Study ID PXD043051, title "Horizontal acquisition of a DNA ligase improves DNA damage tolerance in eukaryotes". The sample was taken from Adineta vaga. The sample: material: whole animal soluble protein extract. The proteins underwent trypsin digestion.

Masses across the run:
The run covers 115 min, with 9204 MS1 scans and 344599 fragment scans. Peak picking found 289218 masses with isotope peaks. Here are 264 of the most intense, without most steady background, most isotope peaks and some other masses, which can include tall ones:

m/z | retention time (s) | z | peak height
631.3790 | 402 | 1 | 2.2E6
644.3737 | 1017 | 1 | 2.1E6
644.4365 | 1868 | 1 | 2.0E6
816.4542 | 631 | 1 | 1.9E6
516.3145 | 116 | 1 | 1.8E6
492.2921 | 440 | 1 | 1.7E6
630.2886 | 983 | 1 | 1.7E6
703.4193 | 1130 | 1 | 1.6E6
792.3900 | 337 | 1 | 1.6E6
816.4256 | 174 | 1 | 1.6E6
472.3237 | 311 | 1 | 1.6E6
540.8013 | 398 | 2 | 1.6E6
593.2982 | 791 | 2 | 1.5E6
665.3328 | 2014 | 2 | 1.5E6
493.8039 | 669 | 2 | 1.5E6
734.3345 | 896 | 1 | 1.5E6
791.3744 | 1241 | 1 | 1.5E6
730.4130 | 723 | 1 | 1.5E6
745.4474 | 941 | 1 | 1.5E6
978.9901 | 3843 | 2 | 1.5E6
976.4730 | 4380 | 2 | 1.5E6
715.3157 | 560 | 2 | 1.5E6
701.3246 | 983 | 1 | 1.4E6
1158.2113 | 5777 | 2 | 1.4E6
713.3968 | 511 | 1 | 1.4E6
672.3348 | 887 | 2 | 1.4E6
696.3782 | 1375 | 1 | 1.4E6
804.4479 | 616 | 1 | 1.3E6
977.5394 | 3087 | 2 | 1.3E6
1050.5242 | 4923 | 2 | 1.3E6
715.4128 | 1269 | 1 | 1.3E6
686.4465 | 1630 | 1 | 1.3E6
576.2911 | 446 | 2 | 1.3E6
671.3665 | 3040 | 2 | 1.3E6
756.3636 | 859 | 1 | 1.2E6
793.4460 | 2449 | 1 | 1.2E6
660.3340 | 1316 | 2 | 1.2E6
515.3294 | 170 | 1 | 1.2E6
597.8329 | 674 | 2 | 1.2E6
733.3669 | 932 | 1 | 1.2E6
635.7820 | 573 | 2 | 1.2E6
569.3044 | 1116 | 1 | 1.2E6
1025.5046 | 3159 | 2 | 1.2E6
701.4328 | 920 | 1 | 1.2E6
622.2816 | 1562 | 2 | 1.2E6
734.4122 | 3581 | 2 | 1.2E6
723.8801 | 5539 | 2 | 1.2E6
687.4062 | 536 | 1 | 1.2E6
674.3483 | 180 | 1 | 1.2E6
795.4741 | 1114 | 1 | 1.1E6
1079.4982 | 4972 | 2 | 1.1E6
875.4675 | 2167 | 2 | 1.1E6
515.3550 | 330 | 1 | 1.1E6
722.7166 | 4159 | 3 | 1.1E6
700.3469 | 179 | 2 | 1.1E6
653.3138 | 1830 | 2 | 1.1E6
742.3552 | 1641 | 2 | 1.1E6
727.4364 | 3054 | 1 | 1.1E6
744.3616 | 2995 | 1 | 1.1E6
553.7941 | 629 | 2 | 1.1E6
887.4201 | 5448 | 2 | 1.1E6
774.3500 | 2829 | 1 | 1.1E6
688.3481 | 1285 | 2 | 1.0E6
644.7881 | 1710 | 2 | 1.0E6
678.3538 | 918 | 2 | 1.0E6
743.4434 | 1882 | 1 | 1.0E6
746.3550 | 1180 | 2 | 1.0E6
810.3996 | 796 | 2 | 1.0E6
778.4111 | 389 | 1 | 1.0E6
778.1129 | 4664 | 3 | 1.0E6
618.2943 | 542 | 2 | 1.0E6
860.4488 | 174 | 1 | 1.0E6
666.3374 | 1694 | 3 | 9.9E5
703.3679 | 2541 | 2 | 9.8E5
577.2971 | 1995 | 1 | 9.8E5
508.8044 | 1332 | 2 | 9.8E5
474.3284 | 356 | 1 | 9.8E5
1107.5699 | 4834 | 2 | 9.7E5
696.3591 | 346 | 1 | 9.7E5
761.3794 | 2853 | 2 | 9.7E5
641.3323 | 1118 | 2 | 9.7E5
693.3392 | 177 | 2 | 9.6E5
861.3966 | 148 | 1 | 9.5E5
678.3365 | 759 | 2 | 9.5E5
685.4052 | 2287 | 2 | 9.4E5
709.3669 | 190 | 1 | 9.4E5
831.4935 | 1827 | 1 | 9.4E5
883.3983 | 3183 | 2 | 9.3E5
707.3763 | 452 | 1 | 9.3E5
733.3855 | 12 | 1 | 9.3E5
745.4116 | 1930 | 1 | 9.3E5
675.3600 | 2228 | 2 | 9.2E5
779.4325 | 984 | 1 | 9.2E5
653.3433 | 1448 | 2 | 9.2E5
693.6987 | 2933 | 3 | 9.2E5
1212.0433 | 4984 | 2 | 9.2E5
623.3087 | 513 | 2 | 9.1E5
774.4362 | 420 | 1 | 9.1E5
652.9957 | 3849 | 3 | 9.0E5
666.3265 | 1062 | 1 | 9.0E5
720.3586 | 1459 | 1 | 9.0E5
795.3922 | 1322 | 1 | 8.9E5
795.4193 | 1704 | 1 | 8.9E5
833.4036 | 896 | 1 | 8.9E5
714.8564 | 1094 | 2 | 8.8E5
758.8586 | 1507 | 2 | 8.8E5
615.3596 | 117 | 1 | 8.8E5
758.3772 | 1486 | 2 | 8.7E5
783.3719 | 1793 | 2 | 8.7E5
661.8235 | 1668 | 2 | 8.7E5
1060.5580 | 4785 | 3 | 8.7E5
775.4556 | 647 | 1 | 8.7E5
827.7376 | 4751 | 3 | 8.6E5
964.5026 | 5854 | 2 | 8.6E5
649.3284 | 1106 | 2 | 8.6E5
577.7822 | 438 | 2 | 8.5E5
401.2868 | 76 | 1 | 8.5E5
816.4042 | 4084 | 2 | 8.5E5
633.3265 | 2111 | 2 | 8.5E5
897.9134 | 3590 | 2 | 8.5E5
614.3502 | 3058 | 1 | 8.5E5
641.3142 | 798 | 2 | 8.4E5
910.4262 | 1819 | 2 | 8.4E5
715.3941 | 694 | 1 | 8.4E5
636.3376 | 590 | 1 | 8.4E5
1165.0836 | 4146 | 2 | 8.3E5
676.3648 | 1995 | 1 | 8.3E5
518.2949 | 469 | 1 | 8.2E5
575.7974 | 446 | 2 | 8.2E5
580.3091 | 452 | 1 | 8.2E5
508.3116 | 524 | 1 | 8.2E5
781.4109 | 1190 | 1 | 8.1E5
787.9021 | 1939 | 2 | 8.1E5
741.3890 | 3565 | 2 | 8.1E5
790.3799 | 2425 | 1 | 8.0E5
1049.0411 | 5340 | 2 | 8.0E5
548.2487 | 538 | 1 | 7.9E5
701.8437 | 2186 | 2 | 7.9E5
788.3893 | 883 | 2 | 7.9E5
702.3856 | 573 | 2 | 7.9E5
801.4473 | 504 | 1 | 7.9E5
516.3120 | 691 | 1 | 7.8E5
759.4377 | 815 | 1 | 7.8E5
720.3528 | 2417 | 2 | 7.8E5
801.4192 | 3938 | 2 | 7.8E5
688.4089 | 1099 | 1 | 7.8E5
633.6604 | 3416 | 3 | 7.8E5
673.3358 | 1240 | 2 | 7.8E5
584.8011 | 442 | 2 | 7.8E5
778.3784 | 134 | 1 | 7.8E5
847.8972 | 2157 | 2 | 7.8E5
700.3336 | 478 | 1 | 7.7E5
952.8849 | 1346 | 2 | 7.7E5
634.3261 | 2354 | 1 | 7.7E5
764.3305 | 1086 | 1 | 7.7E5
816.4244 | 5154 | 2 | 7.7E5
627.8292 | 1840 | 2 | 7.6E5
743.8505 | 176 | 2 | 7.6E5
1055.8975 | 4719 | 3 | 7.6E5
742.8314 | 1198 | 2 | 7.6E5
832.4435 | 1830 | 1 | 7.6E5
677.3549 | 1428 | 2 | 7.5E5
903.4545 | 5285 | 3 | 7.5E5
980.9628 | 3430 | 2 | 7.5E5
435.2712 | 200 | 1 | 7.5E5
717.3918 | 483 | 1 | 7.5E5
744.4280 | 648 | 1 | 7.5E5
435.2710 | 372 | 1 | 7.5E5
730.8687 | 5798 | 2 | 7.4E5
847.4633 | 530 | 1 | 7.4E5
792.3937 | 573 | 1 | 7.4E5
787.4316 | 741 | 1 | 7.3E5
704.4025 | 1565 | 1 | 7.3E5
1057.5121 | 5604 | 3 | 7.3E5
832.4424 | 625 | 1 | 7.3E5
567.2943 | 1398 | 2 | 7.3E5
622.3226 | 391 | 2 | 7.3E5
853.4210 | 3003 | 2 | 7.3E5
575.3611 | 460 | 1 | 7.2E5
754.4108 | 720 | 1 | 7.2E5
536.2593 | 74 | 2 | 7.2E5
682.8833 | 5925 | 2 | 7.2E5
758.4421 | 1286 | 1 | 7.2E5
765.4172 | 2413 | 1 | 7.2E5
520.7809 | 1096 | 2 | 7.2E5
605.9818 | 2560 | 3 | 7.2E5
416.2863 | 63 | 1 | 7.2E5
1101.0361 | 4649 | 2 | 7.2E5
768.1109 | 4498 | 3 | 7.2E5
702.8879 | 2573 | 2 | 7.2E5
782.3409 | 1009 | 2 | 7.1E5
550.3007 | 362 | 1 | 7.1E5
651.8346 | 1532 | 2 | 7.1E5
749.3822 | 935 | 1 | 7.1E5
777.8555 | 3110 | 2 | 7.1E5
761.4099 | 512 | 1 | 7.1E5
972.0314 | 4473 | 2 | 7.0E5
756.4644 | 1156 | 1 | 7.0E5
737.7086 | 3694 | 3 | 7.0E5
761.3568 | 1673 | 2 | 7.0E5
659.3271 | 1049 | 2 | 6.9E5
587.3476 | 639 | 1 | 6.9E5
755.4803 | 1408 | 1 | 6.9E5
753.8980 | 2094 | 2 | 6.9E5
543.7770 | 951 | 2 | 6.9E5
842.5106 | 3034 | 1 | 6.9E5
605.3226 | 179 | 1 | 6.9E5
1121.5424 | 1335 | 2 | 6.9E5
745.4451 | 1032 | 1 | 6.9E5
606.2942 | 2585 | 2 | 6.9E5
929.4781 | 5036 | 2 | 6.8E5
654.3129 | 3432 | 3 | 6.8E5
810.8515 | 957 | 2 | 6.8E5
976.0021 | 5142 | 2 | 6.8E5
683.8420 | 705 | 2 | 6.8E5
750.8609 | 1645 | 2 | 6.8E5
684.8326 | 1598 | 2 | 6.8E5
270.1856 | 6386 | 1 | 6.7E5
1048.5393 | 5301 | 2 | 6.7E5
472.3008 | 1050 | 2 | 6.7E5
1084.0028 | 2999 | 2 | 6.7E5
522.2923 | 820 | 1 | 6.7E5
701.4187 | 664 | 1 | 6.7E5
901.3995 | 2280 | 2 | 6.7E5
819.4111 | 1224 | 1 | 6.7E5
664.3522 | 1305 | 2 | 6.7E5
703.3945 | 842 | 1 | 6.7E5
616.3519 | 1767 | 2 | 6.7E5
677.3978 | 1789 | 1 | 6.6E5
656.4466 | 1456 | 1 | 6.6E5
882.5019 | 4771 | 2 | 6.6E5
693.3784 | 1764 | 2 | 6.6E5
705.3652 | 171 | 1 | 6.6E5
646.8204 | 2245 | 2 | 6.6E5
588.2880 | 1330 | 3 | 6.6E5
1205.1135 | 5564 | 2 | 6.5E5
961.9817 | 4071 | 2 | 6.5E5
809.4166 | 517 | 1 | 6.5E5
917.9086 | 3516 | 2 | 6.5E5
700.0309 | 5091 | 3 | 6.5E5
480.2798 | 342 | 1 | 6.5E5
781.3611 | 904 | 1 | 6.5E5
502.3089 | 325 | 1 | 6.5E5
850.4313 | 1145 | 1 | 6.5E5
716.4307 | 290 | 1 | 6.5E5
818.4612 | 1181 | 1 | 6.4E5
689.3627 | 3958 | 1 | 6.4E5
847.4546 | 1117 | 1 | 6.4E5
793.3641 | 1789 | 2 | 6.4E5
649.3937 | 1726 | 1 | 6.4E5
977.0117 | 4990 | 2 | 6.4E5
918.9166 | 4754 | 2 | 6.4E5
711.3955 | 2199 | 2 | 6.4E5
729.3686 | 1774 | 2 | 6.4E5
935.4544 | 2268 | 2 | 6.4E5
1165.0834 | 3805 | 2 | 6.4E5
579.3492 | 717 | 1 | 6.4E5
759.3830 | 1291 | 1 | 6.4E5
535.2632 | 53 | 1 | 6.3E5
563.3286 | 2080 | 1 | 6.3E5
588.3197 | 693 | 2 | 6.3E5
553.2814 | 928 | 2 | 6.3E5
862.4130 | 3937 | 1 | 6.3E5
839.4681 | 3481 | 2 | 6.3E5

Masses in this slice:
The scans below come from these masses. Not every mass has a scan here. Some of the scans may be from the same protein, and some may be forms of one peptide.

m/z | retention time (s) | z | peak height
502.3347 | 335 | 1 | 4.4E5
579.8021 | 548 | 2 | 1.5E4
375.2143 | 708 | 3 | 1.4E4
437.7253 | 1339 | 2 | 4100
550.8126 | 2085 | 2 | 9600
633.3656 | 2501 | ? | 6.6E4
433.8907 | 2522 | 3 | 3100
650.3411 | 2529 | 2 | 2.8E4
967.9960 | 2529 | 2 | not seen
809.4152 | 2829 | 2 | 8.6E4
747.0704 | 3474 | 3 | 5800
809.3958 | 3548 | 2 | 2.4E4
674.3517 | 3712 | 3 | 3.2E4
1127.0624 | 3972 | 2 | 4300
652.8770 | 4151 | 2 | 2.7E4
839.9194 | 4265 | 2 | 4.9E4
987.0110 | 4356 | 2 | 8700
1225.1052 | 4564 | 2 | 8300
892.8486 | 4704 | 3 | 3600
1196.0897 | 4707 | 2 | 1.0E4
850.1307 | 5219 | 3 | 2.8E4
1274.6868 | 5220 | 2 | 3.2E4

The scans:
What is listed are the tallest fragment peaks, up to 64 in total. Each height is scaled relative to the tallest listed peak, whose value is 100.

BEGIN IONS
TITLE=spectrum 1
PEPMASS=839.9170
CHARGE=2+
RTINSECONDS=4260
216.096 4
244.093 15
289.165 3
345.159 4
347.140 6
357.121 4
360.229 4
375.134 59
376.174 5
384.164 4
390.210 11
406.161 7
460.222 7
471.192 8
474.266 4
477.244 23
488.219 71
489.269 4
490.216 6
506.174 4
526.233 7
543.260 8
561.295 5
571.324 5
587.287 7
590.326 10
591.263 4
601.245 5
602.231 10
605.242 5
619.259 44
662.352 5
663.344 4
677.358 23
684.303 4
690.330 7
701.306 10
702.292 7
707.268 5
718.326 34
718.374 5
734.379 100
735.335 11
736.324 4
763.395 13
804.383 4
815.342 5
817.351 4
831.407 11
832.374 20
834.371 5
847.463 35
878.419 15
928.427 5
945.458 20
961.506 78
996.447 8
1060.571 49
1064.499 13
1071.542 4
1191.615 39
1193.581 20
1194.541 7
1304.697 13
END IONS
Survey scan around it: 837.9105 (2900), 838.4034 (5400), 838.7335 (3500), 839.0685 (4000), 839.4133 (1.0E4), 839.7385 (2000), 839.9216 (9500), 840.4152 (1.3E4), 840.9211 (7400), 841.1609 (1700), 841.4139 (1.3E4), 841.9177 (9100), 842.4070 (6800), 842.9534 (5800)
Ion assignments: 216.096 = a2 | 244.093 = b2 | 289.165 = y3 | 345.159 = int(MVN) | 347.140 = a3 | 357.121 = b3-H2O | 375.134 = b3 | 376.174 = int(MLM) | 390.210 = y4 | 460.222 = a4 | 471.192 = b4-NH3 | 477.244 = y5 | 488.219 = b4 | 590.326 = y6 | 591.263 = a5 | 601.245 = b5-H2O | 602.231 = b5-NH3 | 619.259 = b5 | 677.358 = y7 | 690.330 = a6 | 701.306 = b6-NH3 | 718.326 = b6 | 718.374 = y14²⁺ | 734.379 = y8 | 815.342 = b7-NH3 | 831.407 = precursor-NH3²⁺ | 832.374 = b7 | 847.463 = y9 | 928.427 = b8-NH3 | 945.458 = b8 | 961.506 = y10 | 1060.571 = y11 | 1191.615 = y12 | 1304.697 = y13
Putative IDs:
1. NEMLMVNIGSLSTGGR | 0.99
Source protein: protein-synthesizing GTPase (EDS130_LOCUS314, A0A814XI14, Adineta ricciae)

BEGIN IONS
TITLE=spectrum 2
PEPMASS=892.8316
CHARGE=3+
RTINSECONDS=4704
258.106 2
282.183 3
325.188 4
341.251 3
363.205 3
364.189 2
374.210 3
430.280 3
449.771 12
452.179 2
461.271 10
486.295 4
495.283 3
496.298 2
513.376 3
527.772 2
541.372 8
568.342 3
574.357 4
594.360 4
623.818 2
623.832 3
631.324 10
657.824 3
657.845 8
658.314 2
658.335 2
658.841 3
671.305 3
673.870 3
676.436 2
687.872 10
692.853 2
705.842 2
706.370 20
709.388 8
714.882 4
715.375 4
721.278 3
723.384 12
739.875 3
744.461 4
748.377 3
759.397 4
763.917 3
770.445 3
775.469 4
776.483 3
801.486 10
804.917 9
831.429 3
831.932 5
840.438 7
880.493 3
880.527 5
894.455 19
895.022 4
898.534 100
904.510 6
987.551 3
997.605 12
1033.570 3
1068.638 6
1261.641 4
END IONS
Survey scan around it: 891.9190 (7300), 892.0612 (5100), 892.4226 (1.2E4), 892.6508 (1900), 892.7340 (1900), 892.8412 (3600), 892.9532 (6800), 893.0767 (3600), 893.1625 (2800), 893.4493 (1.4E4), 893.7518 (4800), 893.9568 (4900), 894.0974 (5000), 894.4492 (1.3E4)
Ion assignments: 258.106 = int(EQ) | 325.188 = int(AVPG) | 341.251 = b3 | 364.189 = int(SLY) | 449.771 = y10²⁺ | 461.271 = y5 | 513.376 = a5 | 541.372 = b5 | 574.357 = y6 | 631.324 = b11²⁺ | 687.872 = b12²⁺ | 723.384 = b13²⁺ | 744.461 = y8 | 775.469 = b7 | 801.486 = y9 | 804.917 = b14²⁺ | 831.429 = b15-H2O²⁺ | 831.932 = b15-H2O²⁺ isotope | 840.438 = b15²⁺ | 880.527 = y10-H2O | 898.534 = y10 | 904.510 = b8 | 997.605 = y11 | 1068.638 = y12 | 1261.641 = b11
Putative IDs:
1. KIVSLYAEQNDLAYAVPGGLIGVGTK | 0.99
Source protein: protein-synthesizing GTPase (EDS130_LOCUS314, A0A814XI14, Adineta ricciae)

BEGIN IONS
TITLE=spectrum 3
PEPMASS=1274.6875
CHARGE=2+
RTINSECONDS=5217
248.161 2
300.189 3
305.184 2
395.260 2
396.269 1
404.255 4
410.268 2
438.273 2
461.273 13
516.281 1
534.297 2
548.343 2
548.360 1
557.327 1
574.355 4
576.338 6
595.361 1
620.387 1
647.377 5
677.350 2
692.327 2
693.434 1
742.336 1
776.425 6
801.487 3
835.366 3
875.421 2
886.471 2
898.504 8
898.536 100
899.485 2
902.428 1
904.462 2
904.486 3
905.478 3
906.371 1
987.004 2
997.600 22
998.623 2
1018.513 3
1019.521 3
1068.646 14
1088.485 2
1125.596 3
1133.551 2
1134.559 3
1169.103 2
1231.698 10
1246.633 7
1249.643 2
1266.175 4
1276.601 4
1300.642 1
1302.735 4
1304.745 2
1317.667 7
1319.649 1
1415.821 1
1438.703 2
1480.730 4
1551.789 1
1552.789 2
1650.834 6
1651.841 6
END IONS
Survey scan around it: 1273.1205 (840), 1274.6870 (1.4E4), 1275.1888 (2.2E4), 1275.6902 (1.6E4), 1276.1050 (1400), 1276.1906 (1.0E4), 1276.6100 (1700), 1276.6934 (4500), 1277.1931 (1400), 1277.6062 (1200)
Against scan 2, this peptide measures about 128.11 Da lighter. Shared peaks include that scan's y5, y6, y9, y10, y11 and y12. Moved by the same mass: that scan's b11 to 1133.551 (b10 here).
Ion assignments: 248.161 = y2 | 300.189 = b3 | 305.184 = y3 | 395.260 = b4-H2O | 404.255 = y4 | 438.273 = int(PGGLI) | 461.273 = y5 | 548.343 = a5 | 557.327 = y6-NH3 | 574.355 = y6 | 576.338 = b5 | 647.377 = b6 | 776.425 = b7 | 801.487 = y9 | 886.471 = b8-H2O | 898.536 = y10 | 904.486 = b8 | 987.004 = y20²⁺ | 997.600 = y11 | 1018.513 = b9 | 1019.521 = b9 isotope | 1068.646 = y12 | 1133.551 = b10 | 1231.698 = y13 | 1246.633 = b11 | 1266.175 = precursor-NH3²⁺ | 1300.642 = b12-NH3 | 1302.735 = y14 | 1317.667 = b12 | 1415.821 = y15 | 1480.730 = b13 | 1551.789 = b14 | 1552.789 = b14 isotope | 1650.834 = b15 | 1651.841 = b15 isotope
Putative IDs:
1. IVSLYAEQNDLAYAVPGGLIGVGTK | 0.99
Source protein: protein-synthesizing GTPase (EDS130_LOCUS314, A0A814XI14, Adineta ricciae)

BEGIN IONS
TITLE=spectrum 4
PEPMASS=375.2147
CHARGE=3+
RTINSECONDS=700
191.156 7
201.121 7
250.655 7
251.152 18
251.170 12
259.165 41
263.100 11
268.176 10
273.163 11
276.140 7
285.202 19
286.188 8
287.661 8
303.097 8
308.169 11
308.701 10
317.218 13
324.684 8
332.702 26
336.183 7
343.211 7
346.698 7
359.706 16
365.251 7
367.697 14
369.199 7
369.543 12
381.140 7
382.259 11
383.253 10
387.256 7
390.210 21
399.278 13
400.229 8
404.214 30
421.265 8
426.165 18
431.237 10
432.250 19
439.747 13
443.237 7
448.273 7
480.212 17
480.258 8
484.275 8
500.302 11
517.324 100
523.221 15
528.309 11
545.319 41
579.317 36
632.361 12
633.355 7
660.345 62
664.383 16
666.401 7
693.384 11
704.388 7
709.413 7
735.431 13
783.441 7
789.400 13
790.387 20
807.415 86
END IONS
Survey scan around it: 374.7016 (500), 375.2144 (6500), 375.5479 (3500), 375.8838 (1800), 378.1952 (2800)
Ion assignments: 273.163 = b5²⁺ | 317.218 = y3 | 346.698 = b6²⁺ | 369.543 = precursor-NH3³⁺ | 404.214 = b7²⁺ | 432.250 = y4 | 480.258 = b9-H2O²⁺ | 517.324 = a5 | 545.319 = b5 | 579.317 = y5 | 789.400 = b7-H2O | 790.387 = b7-NH3 | 807.415 = b7
Putative IDs:
1. FRAGLFDLGK | 0.80
Source protein: Uncharacterized protein (XAT740_LOCUS48153, A0A816B6C7, Adineta ricciae), if the peptide is right

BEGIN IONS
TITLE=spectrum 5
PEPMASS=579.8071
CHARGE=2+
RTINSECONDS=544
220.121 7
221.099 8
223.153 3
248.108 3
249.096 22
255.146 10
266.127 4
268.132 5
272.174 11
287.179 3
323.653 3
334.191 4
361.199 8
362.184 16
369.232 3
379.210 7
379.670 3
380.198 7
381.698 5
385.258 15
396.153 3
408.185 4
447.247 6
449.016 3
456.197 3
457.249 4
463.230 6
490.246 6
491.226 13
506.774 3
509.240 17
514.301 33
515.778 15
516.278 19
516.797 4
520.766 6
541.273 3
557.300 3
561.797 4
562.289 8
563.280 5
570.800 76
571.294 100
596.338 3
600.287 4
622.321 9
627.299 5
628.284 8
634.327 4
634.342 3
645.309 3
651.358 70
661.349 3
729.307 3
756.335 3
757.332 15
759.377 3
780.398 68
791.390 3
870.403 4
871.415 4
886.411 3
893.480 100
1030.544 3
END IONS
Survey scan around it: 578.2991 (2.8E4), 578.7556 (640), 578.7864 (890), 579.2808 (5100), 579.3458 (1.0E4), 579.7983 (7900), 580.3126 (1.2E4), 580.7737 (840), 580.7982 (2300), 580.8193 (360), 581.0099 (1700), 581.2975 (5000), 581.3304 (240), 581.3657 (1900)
Ion assignments: 249.096 = b2-NH3 | 255.146 = y2-NH3 | 266.127 = b2 | 272.174 = y2 | 361.199 = b3-H2O | 362.184 = b3-NH3 | 379.210 = b3 | 381.698 = y6-H2O²⁺ | 385.258 = y3 | 396.153 = int(EHE) | 447.247 = y7²⁺ | 490.246 = b4-H2O | 491.226 = b4-NH3 | 506.774 = y8-H2O²⁺ | 509.240 = int(LEHE) | 514.301 = y4 | 515.778 = y8²⁺ | 516.278 = y8²⁺ isotope | 570.800 = precursor-H2O²⁺ | 571.294 = precursor-NH3²⁺ | 627.299 = b5-H2O | 628.284 = b5-NH3 | 634.327 = y5-NH3 | 645.309 = b5 | 651.358 = y5 | 756.335 = b6-H2O | 757.332 = b6-NH3 | 780.398 = y6 | 870.403 = b7-NH3 | 893.480 = y7 | 1030.544 = y8
Putative IDs:
1. QHLEHELPR | 0.99
Source protein: phosphatidylserine decarboxylase (XAT740_LOCUS35830, A0A815N4N8, Adineta ricciae)

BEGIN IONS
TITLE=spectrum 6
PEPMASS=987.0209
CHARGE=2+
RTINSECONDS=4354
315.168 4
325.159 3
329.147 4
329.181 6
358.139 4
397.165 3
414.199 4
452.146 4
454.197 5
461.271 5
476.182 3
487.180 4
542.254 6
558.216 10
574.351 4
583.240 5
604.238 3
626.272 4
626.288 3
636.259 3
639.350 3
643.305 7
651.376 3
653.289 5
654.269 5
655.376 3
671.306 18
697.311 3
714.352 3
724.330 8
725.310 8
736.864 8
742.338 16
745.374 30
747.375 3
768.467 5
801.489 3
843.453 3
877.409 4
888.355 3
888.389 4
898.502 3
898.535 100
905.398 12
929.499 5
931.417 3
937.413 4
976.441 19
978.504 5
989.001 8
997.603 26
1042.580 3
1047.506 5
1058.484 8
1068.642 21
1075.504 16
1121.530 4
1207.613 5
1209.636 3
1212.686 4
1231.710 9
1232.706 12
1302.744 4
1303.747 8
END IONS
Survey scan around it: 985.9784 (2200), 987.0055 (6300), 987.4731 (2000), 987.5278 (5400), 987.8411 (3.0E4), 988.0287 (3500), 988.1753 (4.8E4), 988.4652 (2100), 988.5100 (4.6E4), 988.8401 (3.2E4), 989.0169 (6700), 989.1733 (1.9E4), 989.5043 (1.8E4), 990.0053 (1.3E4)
Relative to scan 3, the neutral mass is about 575.33 Da lighter. Shared peaks include scan 3's y5, y6, y9, y10, y11, y12, y13 and y14. Shifted by that mass: scan 3's b8 to 329.147 (b3 here), b10 to 558.216 (b5 here), b11 to 671.306 (b6 here), b12 to 742.338 (b7 here), b13 to 905.398 (b8 here).
Ion assignments: 315.168 = int(GVGT) | 329.147 = b3 | 358.139 = int(QND) | 414.199 = int(NDLA) | 461.271 = y5 | 487.180 = int(EQND) | 558.216 = b5 | 574.351 = y6 | 643.305 = a6 | 653.289 = b6-H2O | 654.269 = b6-NH3 | 671.306 = b6 | 724.330 = b7-H2O | 725.310 = b7-NH3 | 742.338 = b7 | 801.489 = y9 | 877.409 = a8 | 888.389 = b8-NH3 | 898.535 = y10 | 905.398 = b8 | 976.441 = b9 | 978.504 = precursor-NH3²⁺ | 997.603 = y11 | 1047.506 = a10 | 1058.484 = b10-NH3 | 1068.642 = y12 | 1075.504 = b10 | 1231.710 = y13 | 1232.706 = y13 isotope | 1302.744 = y14
Putative IDs:
1. AEQNDLAYAVPGGLIGVGTK | 0.99
Source protein: protein-synthesizing GTPase (EDS130_LOCUS314, A0A814XI14, Adineta ricciae)

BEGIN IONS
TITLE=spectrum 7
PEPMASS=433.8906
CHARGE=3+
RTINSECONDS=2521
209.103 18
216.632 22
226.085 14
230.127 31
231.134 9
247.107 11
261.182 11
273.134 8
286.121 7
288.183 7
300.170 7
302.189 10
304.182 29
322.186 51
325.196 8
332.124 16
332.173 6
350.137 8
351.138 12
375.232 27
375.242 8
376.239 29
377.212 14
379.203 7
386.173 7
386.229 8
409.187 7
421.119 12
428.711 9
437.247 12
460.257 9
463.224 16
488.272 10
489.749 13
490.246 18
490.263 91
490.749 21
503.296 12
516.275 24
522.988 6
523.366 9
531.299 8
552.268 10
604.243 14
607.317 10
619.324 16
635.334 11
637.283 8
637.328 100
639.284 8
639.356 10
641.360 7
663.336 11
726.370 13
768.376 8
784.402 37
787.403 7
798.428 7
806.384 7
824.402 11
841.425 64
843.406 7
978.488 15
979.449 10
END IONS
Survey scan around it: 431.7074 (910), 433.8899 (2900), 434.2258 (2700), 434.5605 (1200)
Ion assignments: 209.103 = b2 | 230.127 = b4²⁺ | 304.182 = b3-H2O | 322.186 = b3 | 332.124 = int(FDS-H2O) | 332.173 = b6²⁺ | 350.137 = int(FDS) | 375.232 = y3 | 463.224 = b8²⁺ | 488.272 = a5 | 489.749 = y8²⁺ | 490.263 = y4 | 516.275 = b5 | 619.324 = y5-H2O | 637.328 = y5 | 663.336 = b6 | 784.402 = y6 | 824.402 = y7-NH3 | 841.425 = y7 | 978.488 = y8
Putative IDs:
1. HALHGFFDSLR | 0.99
Source protein: Uncharacterized protein (EDS130_LOCUS10637, A0A814AU39, Adineta ricciae)

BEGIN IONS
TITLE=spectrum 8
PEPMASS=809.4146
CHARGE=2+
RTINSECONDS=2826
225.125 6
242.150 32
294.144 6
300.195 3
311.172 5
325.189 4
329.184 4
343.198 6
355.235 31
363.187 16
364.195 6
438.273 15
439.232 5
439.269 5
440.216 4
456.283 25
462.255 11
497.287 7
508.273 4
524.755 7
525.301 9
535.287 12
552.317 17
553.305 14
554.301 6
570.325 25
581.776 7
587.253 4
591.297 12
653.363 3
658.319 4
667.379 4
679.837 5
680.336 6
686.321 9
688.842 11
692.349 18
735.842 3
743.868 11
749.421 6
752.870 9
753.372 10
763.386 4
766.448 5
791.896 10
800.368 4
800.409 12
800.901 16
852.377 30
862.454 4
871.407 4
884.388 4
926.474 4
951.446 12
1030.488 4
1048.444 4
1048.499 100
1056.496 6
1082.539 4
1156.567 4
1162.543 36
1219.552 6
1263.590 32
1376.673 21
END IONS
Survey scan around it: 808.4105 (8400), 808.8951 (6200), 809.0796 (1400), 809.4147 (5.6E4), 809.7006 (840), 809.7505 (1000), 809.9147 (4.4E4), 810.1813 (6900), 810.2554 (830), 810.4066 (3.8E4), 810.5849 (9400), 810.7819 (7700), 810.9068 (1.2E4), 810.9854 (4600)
Ion assignments: 225.125 = b2-NH3 | 242.150 = b2 | 311.172 = int(NPV) | 325.189 = int(QLT-H2O) | 329.184 = int(LTN) | 343.198 = int(QLT) | 355.235 = b3 | 363.187 = y3 | 438.273 = b4-H2O | 456.283 = b4 | 462.255 = y4 | 524.755 = y9²⁺ | 552.317 = b5-H2O | 570.325 = b5 | 581.776 = y10²⁺ | 587.253 = int(PVC(cam)TE) | 591.297 = y5 | 667.379 = b6 | 679.837 = y12-H2O²⁺ | 680.336 = y12-H2O²⁺ isotope | 686.321 = int(PVC(cam)TEV) | 688.842 = y12²⁺ | 692.349 = y6 | 743.868 = y13-H2O²⁺ | 749.421 = b7-NH3 | 752.870 = y13²⁺ | 753.372 = y13²⁺ isotope | 766.448 = b7 | 800.409 = precursor-H2O²⁺ | 800.901 = precursor-NH3²⁺ | 852.377 = y7 | 926.474 = b8 | 951.446 = y8 | 1030.488 = y9-H2O | 1048.499 = y9 | 1156.567 = b10 | 1162.543 = y10 | 1263.590 = y11 | 1376.673 = y12
Putative IDs:
1. IQLTNPVC(cam)TEVSEK | 0.99
Source protein: protein-synthesizing GTPase (EDS130_LOCUS314, A0A814XI14, Adineta ricciae)

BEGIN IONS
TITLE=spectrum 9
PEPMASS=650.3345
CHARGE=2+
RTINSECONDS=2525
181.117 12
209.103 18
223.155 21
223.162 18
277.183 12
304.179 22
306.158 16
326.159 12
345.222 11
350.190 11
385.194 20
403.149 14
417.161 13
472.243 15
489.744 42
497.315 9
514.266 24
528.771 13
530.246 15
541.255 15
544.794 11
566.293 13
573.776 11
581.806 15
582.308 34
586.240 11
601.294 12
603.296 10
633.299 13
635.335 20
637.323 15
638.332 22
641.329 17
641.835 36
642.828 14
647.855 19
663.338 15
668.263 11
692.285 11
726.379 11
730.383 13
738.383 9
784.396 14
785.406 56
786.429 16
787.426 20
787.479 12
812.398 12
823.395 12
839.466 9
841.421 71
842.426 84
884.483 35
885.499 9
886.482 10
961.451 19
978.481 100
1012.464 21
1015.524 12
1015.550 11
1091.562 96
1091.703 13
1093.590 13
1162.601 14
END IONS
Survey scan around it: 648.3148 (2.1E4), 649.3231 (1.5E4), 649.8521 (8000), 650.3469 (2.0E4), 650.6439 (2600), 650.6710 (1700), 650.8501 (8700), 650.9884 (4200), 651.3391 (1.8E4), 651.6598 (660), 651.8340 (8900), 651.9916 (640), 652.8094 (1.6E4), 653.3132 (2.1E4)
The same neutral mass as scan 7, at another charge and at about the same time. The peaks in common include scan 7's b2, b6, y5, y6, y7, y8 and y8²⁺.
Ion assignments: 209.103 = b2 | 304.179 = b3-H2O | 489.744 = y8²⁺ | 581.806 = y10²⁺ | 637.323 = y5 | 641.329 = precursor-H2O²⁺ | 663.338 = b6 | 784.396 = y6 | 841.421 = y7 | 961.451 = y8-NH3 | 978.481 = y8 | 1012.464 = b9 | 1091.562 = y9 | 1162.601 = y10
Putative IDs:
1. HALHGFFDSLR | 0.99
Source protein: Uncharacterized protein (EDS130_LOCUS10637, A0A814AU39, Adineta ricciae)

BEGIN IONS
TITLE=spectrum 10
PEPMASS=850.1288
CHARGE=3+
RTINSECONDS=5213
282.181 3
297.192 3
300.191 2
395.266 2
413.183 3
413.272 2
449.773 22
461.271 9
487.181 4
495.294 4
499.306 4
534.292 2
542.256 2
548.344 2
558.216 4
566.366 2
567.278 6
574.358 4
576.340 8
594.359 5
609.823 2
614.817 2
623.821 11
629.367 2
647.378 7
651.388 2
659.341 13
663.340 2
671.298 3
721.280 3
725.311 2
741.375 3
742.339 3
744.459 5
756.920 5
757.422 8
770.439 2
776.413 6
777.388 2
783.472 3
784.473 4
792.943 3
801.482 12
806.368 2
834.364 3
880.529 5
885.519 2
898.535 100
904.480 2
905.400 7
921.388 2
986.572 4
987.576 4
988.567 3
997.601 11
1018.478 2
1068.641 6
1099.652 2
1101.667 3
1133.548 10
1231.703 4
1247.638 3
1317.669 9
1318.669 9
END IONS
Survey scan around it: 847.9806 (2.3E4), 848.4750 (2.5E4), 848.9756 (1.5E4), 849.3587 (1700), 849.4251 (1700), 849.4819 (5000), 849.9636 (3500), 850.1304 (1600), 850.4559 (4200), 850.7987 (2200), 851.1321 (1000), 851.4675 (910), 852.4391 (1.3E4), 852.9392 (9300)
The same neutral mass as scan 3, at another charge and at about the same time. Recurring here: that scan's b12, y5, y6, y9, y10, y11, y12 and y13.
Ion assignments: 282.181 = b3-H2O | 300.191 = b3 | 395.266 = b4-H2O | 413.272 = b4 | 449.773 = y10²⁺ | 461.271 = y5 | 487.181 = int(EQND) | 495.294 = int(PGGLIG) | 499.306 = y11²⁺ | 548.344 = a5 | 574.358 = y6 | 576.340 = b5 | 629.367 = b6-H2O | 647.378 = b6 | 744.459 = y8 | 756.920 = y16-H2O²⁺ | 757.422 = y16-NH3²⁺ | 776.413 = b7 | 783.472 = y9-H2O | 801.482 = y9 | 880.529 = y10-H2O | 898.535 = y10 | 904.480 = b8 | 997.601 = y11 | 1068.641 = y12 | 1133.548 = b10 | 1231.703 = y13 | 1317.669 = b12 | 1318.669 = b12 isotope
Putative IDs:
1. IVSLYAEQNDLAYAVPGGLIGVGTK | 0.99
Source protein: protein-synthesizing GTPase (EDS130_LOCUS314, A0A814XI14, Adineta ricciae)

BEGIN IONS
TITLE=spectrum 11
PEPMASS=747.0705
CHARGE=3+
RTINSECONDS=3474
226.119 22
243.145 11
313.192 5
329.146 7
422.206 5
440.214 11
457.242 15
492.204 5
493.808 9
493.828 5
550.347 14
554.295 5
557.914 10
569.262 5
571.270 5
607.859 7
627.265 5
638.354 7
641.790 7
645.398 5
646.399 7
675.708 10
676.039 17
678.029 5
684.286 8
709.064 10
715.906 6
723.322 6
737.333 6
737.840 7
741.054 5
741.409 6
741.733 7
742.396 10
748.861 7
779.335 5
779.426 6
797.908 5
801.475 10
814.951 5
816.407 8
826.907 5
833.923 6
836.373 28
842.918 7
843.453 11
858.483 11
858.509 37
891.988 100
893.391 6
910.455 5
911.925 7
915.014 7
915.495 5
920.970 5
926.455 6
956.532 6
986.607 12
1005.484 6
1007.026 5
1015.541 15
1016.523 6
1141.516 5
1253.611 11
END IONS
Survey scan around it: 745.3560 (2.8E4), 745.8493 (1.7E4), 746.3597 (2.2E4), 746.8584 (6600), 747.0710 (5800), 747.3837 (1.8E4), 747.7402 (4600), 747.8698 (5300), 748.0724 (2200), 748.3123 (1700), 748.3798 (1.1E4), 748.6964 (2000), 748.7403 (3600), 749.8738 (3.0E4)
Ion assignments: 226.119 = int(PGA) | 243.145 = int(NK) | 329.146 = b3 | 440.214 = b4-NH3 | 457.242 = b4 | 493.808 = y11²⁺ | 550.347 = y12²⁺ | 554.295 = b5 | 569.262 = int(PGAEVD) | 607.859 = y13²⁺ | 645.398 = y7 | 675.708 = y21³⁺ | 676.039 = y21³⁺ isotope | 741.054 = precursor-H2O³⁺ | 779.426 = y16²⁺ | 797.908 = b16²⁺ | 801.475 = y9 | 814.951 = y17²⁺ | 843.453 = y18²⁺ | 858.509 = y10 | 891.988 = y19²⁺ | 910.455 = b9 | 986.607 = y11 | 1253.611 = b12
Putative IDs:
1. DVNKPGAEVDDLKGGVAGGSILK | 0.99
Source protein: protein-synthesizing GTPase (EDS130_LOCUS314, A0A814XI14, Adineta ricciae)

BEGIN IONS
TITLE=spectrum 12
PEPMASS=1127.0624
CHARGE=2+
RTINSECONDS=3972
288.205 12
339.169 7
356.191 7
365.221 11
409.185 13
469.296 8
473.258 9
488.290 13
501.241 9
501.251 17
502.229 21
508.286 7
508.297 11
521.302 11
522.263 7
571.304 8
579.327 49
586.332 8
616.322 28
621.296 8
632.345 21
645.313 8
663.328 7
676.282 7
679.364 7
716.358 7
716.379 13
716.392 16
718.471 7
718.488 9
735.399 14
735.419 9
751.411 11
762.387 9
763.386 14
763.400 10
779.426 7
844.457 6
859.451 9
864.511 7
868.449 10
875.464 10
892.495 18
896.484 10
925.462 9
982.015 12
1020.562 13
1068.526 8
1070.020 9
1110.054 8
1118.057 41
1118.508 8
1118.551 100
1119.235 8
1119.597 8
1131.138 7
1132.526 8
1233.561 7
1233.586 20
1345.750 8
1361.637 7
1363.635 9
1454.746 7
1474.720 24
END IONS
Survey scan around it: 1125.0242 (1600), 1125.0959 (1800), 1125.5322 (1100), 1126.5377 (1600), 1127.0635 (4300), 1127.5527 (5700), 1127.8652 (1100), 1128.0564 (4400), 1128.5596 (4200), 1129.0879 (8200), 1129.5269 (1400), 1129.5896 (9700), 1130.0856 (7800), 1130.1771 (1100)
Ion assignments: -
Putative IDs: unidentified

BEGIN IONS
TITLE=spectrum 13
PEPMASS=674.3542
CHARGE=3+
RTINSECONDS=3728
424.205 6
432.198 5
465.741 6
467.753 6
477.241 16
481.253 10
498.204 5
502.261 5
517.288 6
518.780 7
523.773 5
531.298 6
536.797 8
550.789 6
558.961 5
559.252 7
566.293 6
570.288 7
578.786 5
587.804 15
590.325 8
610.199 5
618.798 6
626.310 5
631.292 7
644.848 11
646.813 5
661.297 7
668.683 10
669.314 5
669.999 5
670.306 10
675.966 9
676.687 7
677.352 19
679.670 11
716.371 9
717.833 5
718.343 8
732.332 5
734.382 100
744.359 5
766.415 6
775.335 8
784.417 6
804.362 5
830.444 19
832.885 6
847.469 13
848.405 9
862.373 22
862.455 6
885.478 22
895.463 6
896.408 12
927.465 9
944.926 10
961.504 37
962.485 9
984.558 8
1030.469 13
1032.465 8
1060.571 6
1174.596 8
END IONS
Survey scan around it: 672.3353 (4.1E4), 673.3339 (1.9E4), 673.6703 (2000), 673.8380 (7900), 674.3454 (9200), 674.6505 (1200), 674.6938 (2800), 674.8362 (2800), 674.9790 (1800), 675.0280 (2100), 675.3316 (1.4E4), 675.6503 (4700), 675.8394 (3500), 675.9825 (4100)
Relative to scan 1, the neutral mass is about 342.22 Da heavier. Shared peaks include scan 1's y5, y6, y7, y8 and y9. Shifted by that mass: scan 1's b4 to 830.444 (b7 here), b6 to 1060.571 (b9 here), b7 to 1174.596 (b10 here).
Ion assignments: 477.241 = y5 | 481.253 = b8²⁺ | 578.786 = b10-H2O²⁺ | 587.804 = b10²⁺ | 590.325 = y6 | 668.683 = precursor-NH3³⁺ | 677.352 = y7 | 716.371 = b13²⁺ | 734.382 = y8 | 830.444 = b7 | 847.469 = y9 | 895.463 = b17²⁺ | 961.504 = b8 | 1060.571 = b9 | 1174.596 = b10
Putative IDs:
1. LTKNEMLMVNIGSLSTGGR | 0.99
Source protein: protein-synthesizing GTPase (EDS130_LOCUS314, A0A814XI14, Adineta ricciae)

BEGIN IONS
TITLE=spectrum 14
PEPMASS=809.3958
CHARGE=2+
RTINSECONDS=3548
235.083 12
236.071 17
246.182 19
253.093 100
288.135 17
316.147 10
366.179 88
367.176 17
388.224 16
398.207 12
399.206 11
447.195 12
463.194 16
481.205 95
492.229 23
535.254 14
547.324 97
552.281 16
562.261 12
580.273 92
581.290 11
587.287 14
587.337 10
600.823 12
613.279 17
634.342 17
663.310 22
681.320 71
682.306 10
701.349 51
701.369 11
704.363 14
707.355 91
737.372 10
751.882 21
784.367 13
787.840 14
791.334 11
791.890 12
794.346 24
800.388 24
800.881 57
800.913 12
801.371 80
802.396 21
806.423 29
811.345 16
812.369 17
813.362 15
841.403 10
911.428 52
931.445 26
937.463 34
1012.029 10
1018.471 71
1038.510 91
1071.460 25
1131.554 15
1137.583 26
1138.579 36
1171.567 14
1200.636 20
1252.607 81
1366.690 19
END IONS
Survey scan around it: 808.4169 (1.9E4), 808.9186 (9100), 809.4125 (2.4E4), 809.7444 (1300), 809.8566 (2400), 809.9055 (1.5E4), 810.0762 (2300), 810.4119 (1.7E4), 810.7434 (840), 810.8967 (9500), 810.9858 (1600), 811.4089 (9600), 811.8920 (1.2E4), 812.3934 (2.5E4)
Ion assignments: 235.083 = b2-H2O | 246.182 = y2 | 253.093 = b2 | 366.179 = b3 | 447.195 = int(DVTM) | 463.194 = b4-H2O | 481.205 = b4 | 547.324 = y5 | 552.281 = a5 | 562.261 = b5-H2O | 580.273 = b5 | 663.310 = b6-H2O | 681.320 = b6 | 707.355 = y6 | 751.882 = y13²⁺ | 784.367 = a7 | 794.346 = b7-H2O | 800.388 = precursor-H2O²⁺ | 800.881 = precursor-NH3²⁺ | 806.423 = y7 | 812.369 = b7 | 911.428 = b8 | 937.463 = y8 | 1038.510 = y9 | 1071.460 = b9 | 1137.583 = y10 | 1138.579 = y10 isotope | 1252.607 = y11
Putative IDs:
1. DHIDVTMVC(cam)PGFVK | 0.99
Source protein: Uncharacterized protein (EDS130_LOCUS10637, A0A814AU39, Adineta ricciae)

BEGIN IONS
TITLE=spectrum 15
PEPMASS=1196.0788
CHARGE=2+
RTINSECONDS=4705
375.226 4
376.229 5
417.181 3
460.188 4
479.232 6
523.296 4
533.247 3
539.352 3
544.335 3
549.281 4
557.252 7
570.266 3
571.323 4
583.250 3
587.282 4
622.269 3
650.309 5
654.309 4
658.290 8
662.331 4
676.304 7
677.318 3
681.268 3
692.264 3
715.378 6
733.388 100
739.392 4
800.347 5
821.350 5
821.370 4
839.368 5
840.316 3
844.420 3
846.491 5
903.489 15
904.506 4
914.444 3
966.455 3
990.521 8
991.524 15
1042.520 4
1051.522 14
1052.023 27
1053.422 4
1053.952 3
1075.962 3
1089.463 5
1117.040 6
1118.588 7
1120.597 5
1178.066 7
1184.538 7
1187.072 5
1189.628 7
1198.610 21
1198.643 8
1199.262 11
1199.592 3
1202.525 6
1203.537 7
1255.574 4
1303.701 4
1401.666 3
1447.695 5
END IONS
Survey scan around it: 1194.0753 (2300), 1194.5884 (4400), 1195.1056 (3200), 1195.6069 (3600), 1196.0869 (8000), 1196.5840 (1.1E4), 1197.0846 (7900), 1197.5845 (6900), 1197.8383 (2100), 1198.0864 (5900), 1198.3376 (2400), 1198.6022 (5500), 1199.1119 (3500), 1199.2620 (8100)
Ion assignments: 375.226 = y3 | 417.181 = int(SMPT) | 587.282 = int(PNFVE) | 658.290 = b7-H2O | 676.304 = b7 | 715.378 = y6-H2O | 733.388 = y6 | 821.350 = b8-H2O | 839.368 = b8 | 903.489 = y8 | 990.521 = y9 | 1042.520 = y19-H2O²⁺ | 1051.522 = y19²⁺ | 1052.023 = y19²⁺ isotope | 1089.463 = b10 | 1117.040 = y20²⁺ | 1118.588 = y10 | 1184.538 = b11-H2O | 1187.072 = precursor-H2O²⁺ | 1189.628 = y11 | 1202.525 = b11 | 1203.537 = b11 isotope | 1255.574 = b12-H2O
Putative IDs:
1. ASMPTSTYSYLAQSGIPNFVEK | 0.99
Source protein: Phosphatidylcholine transfer protein (IZO911_LOCUS14692, A0A818H4J9, Adineta steineri)

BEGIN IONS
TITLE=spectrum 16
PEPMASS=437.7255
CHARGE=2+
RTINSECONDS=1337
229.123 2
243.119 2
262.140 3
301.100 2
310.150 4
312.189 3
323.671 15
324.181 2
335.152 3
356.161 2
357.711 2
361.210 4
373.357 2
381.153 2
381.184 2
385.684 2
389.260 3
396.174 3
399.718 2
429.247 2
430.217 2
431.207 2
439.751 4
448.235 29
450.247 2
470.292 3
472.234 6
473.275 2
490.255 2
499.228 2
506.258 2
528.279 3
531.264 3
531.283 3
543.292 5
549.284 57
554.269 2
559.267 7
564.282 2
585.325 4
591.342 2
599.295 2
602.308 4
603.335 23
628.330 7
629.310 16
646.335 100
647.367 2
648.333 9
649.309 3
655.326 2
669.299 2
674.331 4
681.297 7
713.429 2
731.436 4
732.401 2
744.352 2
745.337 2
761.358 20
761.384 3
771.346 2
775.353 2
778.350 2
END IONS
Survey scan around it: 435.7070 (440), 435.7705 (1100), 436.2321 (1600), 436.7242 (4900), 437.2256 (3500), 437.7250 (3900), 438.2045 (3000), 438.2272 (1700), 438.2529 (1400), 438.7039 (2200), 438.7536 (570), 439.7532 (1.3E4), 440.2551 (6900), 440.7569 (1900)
Ion assignments: 323.671 = y5²⁺ | 335.152 = y2 | 381.184 = y6²⁺ | 431.207 = y3-NH3 | 448.235 = y3 | 531.264 = y4-H2O | 549.284 = y4 | 628.330 = y5-H2O | 629.310 = y5-NH3 | 646.335 = y5 | 761.358 = y6
Putative IDs:
1. IDPTLC(cam)R | 0.90
Source protein: protein-synthesizing GTPase (EDS130_LOCUS314, A0A814XI14, Adineta ricciae)

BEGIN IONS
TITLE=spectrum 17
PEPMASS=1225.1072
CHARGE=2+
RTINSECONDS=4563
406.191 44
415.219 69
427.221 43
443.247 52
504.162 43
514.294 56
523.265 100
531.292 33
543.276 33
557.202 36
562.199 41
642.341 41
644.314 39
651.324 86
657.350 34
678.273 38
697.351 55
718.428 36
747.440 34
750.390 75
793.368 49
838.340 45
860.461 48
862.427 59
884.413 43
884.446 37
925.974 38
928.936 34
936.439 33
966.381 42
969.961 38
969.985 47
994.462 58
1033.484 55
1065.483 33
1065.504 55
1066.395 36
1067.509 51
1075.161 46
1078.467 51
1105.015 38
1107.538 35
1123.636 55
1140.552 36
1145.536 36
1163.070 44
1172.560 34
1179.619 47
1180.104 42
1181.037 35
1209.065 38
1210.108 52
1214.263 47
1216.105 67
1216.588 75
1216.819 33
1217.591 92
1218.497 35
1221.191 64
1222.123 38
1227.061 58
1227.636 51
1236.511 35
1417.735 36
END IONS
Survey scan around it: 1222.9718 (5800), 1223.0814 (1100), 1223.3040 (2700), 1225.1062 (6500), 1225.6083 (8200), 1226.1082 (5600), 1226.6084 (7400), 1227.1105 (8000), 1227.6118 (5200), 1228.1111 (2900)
Ion assignments: -
Putative IDs: no reliable match

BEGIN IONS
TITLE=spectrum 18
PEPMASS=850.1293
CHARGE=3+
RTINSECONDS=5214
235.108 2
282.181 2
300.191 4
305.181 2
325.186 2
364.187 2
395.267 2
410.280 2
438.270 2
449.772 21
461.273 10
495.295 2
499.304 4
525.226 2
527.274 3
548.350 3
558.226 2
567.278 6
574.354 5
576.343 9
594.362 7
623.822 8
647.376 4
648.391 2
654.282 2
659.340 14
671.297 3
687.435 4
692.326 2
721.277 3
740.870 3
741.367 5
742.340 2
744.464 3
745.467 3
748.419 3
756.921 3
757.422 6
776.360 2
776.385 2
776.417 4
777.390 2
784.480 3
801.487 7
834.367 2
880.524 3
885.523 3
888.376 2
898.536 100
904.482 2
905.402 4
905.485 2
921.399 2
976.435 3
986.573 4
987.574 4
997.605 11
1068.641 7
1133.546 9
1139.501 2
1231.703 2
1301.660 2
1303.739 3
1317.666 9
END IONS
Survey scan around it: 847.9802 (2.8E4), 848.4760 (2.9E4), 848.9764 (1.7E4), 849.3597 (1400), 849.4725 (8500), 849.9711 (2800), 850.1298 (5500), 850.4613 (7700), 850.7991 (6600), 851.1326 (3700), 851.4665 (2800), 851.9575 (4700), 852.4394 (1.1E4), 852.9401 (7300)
Same precursor as scan 10 and at about the same time. Recurring here: scan 10's y8, y9, y10, y10²⁺, y11, y11²⁺, y12 and y13.
Ion assignments: 235.108 = int(YA) | 282.181 = b3-H2O | 300.191 = b3 | 305.181 = y3 | 325.186 = int(AVPG) | 364.187 = int(SLY) | 395.267 = b4-H2O | 438.270 = int(PGGLI) | 449.772 = y10²⁺ | 461.273 = y5 | 495.295 = int(PGGLIG) | 499.304 = y11²⁺ | 574.354 = y6 | 576.343 = b5 | 647.376 = b6 | 687.435 = y7 | 744.464 = y8 | 756.921 = y16-H2O²⁺ | 757.422 = y16-NH3²⁺ | 776.417 = b7 | 801.487 = y9 | 880.524 = y10-H2O | 898.536 = y10 | 904.482 = b8 | 905.485 = b8 isotope | 997.605 = y11 | 1068.641 = y12 | 1133.546 = b10 | 1231.703 = y13 | 1317.666 = b12
Putative IDs:
1. IVSLYAEQNDLAYAVPGGLIGVGTK | 0.99
Source protein: protein-synthesizing GTPase (EDS130_LOCUS314, A0A814XI14, Adineta ricciae)

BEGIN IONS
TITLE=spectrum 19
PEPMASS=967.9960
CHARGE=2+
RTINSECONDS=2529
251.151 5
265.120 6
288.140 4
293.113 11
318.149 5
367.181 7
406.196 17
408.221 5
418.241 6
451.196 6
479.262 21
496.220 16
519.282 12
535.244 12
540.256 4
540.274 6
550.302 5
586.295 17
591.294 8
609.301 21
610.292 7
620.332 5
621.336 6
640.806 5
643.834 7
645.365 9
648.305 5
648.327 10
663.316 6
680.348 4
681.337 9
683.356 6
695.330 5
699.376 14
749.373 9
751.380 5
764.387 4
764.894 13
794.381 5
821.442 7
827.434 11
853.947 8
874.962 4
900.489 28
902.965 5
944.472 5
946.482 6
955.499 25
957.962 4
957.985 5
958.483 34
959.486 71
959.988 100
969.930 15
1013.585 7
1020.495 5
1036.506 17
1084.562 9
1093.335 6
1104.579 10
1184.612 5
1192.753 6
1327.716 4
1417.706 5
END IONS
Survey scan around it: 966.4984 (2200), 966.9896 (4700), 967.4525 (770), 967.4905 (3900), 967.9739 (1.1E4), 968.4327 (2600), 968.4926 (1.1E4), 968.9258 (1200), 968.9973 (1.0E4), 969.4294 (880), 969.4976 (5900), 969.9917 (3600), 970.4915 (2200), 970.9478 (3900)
Ion assignments: -
Putative IDs: none found
Several fragments fit a peptide of similar m/z: QTHEIANELPSASAAGALR/2 at m/z 968.50, with 609.301 = b5 | 645.365 = y7 | 794.381 = b7 | 900.489 = y10 | 1036.506 = b9

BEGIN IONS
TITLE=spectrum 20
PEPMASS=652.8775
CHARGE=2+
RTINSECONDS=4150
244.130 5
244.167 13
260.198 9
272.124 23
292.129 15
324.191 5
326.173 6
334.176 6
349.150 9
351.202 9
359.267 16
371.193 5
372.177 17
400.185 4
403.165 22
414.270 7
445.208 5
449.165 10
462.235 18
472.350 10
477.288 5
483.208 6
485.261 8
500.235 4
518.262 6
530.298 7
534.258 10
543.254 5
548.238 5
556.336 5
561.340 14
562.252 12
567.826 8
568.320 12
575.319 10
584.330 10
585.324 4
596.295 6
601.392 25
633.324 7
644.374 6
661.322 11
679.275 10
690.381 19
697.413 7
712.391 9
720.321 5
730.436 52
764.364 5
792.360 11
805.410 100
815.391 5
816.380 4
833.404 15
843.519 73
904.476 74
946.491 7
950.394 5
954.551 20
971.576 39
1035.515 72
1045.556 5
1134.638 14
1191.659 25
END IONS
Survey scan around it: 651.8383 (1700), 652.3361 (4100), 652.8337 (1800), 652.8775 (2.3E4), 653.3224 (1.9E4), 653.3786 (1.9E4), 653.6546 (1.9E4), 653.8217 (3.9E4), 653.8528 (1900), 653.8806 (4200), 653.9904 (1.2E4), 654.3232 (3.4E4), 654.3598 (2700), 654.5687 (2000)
Ion assignments: -
Putative IDs: not identified
Several fragments fit a peptide of similar m/z: DGVMVDEFGLPK/2 at m/z 653.82, with 244.167 = y2 | 272.124 = b3 | 403.165 = b4 | 414.270 = y4 | 561.340 = y5 | 690.381 = y6 | 805.410 = y7 | 904.476 = y8 | 950.394 = b9 | 1035.515 = y9

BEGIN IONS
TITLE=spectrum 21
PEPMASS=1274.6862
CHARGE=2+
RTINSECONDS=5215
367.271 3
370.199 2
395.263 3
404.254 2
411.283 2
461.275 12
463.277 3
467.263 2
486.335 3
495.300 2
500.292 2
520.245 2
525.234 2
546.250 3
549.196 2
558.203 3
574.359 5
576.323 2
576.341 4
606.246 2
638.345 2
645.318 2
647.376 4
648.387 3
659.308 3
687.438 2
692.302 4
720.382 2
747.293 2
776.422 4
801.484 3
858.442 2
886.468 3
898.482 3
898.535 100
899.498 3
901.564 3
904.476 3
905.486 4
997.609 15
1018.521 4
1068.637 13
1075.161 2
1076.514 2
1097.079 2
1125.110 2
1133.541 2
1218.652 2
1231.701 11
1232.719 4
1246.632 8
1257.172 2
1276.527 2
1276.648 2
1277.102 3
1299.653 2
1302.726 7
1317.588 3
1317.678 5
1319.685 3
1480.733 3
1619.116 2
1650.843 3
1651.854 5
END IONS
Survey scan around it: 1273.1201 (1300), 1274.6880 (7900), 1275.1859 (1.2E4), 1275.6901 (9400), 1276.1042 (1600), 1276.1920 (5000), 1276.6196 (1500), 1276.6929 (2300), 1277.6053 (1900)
Same precursor as scan 3 and at about the same time. Recurring here: that scan's y5, y6, y9, y10, y11, y12, y13 and y14.
Ion assignments: 395.263 = b4-H2O | 404.254 = y4 | 461.275 = y5 | 574.359 = y6 | 576.341 = b5 | 647.376 = b6 | 687.438 = y7 | 776.422 = b7 | 801.484 = y9 | 886.468 = b8-H2O | 898.535 = y10 | 904.476 = b8 | 905.486 = b8 isotope | 997.609 = y11 | 1018.521 = b9 | 1068.637 = y12 | 1125.110 = y22²⁺ | 1133.541 = b10 | 1231.701 = y13 | 1246.632 = b11 | 1299.653 = b12-H2O | 1302.726 = y14 | 1317.678 = b12 | 1480.733 = b13 | 1650.843 = b15 | 1651.854 = b15 isotope
Putative IDs:
1. IVSLYAEQNDLAYAVPGGLIGVGTK | 0.99
Source protein: protein-synthesizing GTPase (EDS130_LOCUS314, A0A814XI14, Adineta ricciae)

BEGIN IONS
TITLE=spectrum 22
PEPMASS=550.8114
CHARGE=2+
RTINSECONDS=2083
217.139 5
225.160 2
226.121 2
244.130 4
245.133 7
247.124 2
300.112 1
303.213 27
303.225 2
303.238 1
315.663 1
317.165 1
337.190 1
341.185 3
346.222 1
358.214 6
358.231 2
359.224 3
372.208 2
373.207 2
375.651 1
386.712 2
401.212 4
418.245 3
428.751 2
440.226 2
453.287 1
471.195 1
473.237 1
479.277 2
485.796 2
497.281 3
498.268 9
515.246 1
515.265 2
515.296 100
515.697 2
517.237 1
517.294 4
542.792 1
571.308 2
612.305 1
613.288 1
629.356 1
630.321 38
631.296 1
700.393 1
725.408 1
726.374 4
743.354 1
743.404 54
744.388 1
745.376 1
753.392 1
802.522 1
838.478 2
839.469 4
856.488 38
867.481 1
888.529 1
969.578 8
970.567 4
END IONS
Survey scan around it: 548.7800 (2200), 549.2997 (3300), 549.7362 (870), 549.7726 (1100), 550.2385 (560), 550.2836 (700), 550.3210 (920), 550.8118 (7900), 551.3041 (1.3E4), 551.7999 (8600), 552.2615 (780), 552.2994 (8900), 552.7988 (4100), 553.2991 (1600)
Ion assignments: 217.139 = a2 | 244.130 = int(DK) | 245.133 = b2 | 303.213 = y2 | 315.663 = y5²⁺ | 341.185 = int(PDK) | 358.214 = b3 | 372.208 = y6²⁺ | 401.212 = y3-NH3 | 418.245 = y3 | 428.751 = y7²⁺ | 453.287 = b4-H2O | 497.281 = y4-H2O | 498.268 = y4-NH3 | 515.296 = y4 | 612.305 = y5-H2O | 613.288 = y5-NH3 | 630.321 = y5 | 725.408 = y6-H2O | 726.374 = y6-NH3 | 743.404 = y6 | 838.478 = y7-H2O | 839.469 = y7-NH3 | 856.488 = y7 | 969.578 = y8
Putative IDs:
1. MLIIDPDKR | 0.99
Source protein: Stress-activated protein kinase JNK (JYZ213_LOCUS24380, A0A814T2L7, Adineta steineri)

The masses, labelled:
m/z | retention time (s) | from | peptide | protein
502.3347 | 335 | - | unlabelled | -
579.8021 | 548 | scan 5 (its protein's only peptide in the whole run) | QHLEHELPR | phosphatidylserine decarboxylase (A0A815N4N8) (rests on one peptide)
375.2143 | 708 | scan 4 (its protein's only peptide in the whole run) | FRAGLFDLGK (uncertain) | Uncharacterized protein (A0A816B6C7), if the peptide is right (rests on one peptide)
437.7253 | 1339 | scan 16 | IDPTLC(cam)R | protein-synthesizing GTPase (A0A814XI14)
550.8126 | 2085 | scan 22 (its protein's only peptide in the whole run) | MLIIDPDKR | Stress-activated protein kinase JNK (A0A814T2L7) (rests on one peptide)
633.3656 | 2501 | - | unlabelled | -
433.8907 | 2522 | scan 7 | HALHGFFDSLR | Uncharacterized protein (A0A814AU39)
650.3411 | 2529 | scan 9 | HALHGFFDSLR | Uncharacterized protein (A0A814AU39)
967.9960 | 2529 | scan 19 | unlabelled | -
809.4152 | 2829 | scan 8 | IQLTNPVC(cam)TEVSEK | protein-synthesizing GTPase (A0A814XI14)
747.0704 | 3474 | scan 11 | DVNKPGAEVDDLKGGVAGGSILK | protein-synthesizing GTPase (A0A814XI14)
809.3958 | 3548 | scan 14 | DHIDVTMVC(cam)PGFVK | Uncharacterized protein (A0A814AU39)
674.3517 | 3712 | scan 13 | LTKNEMLMVNIGSLSTGGR | protein-synthesizing GTPase (A0A814XI14)
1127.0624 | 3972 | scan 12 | unlabelled | -
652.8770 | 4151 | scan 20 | unlabelled | -
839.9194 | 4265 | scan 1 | NEMLMVNIGSLSTGGR | protein-synthesizing GTPase (A0A814XI14)
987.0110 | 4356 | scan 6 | AEQNDLAYAVPGGLIGVGTK | protein-synthesizing GTPase (A0A814XI14)
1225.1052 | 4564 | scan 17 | unlabelled | -
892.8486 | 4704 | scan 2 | KIVSLYAEQNDLAYAVPGGLIGVGTK | protein-synthesizing GTPase (A0A814XI14)
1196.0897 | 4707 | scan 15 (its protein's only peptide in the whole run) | ASMPTSTYSYLAQSGIPNFVEK | Phosphatidylcholine transfer protein (A0A818H4J9) (rests on one peptide)
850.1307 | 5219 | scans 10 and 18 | IVSLYAEQNDLAYAVPGGLIGVGTK | protein-synthesizing GTPase (A0A814XI14)
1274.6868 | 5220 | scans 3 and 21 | IVSLYAEQNDLAYAVPGGLIGVGTK | protein-synthesizing GTPase (A0A814XI14)

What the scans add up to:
- Scans 1, 2, 3, 6, 8, 10, 11, 13, 16, 18 and 21: 8 peptides of protein-synthesizing GTPase (EDS130_LOCUS314, A0A814XI14, Adineta ricciae). These scans cover residues 260-282, 314-346, 395-413 and 424-437 of its 477 residues.
- Scans 7, 9 and 14: 2 peptides of Uncharacterized protein (EDS130_LOCUS10637, A0A814AU39, Adineta ricciae). These scans cover residues 195-205 and 211-224 of its 300 residues.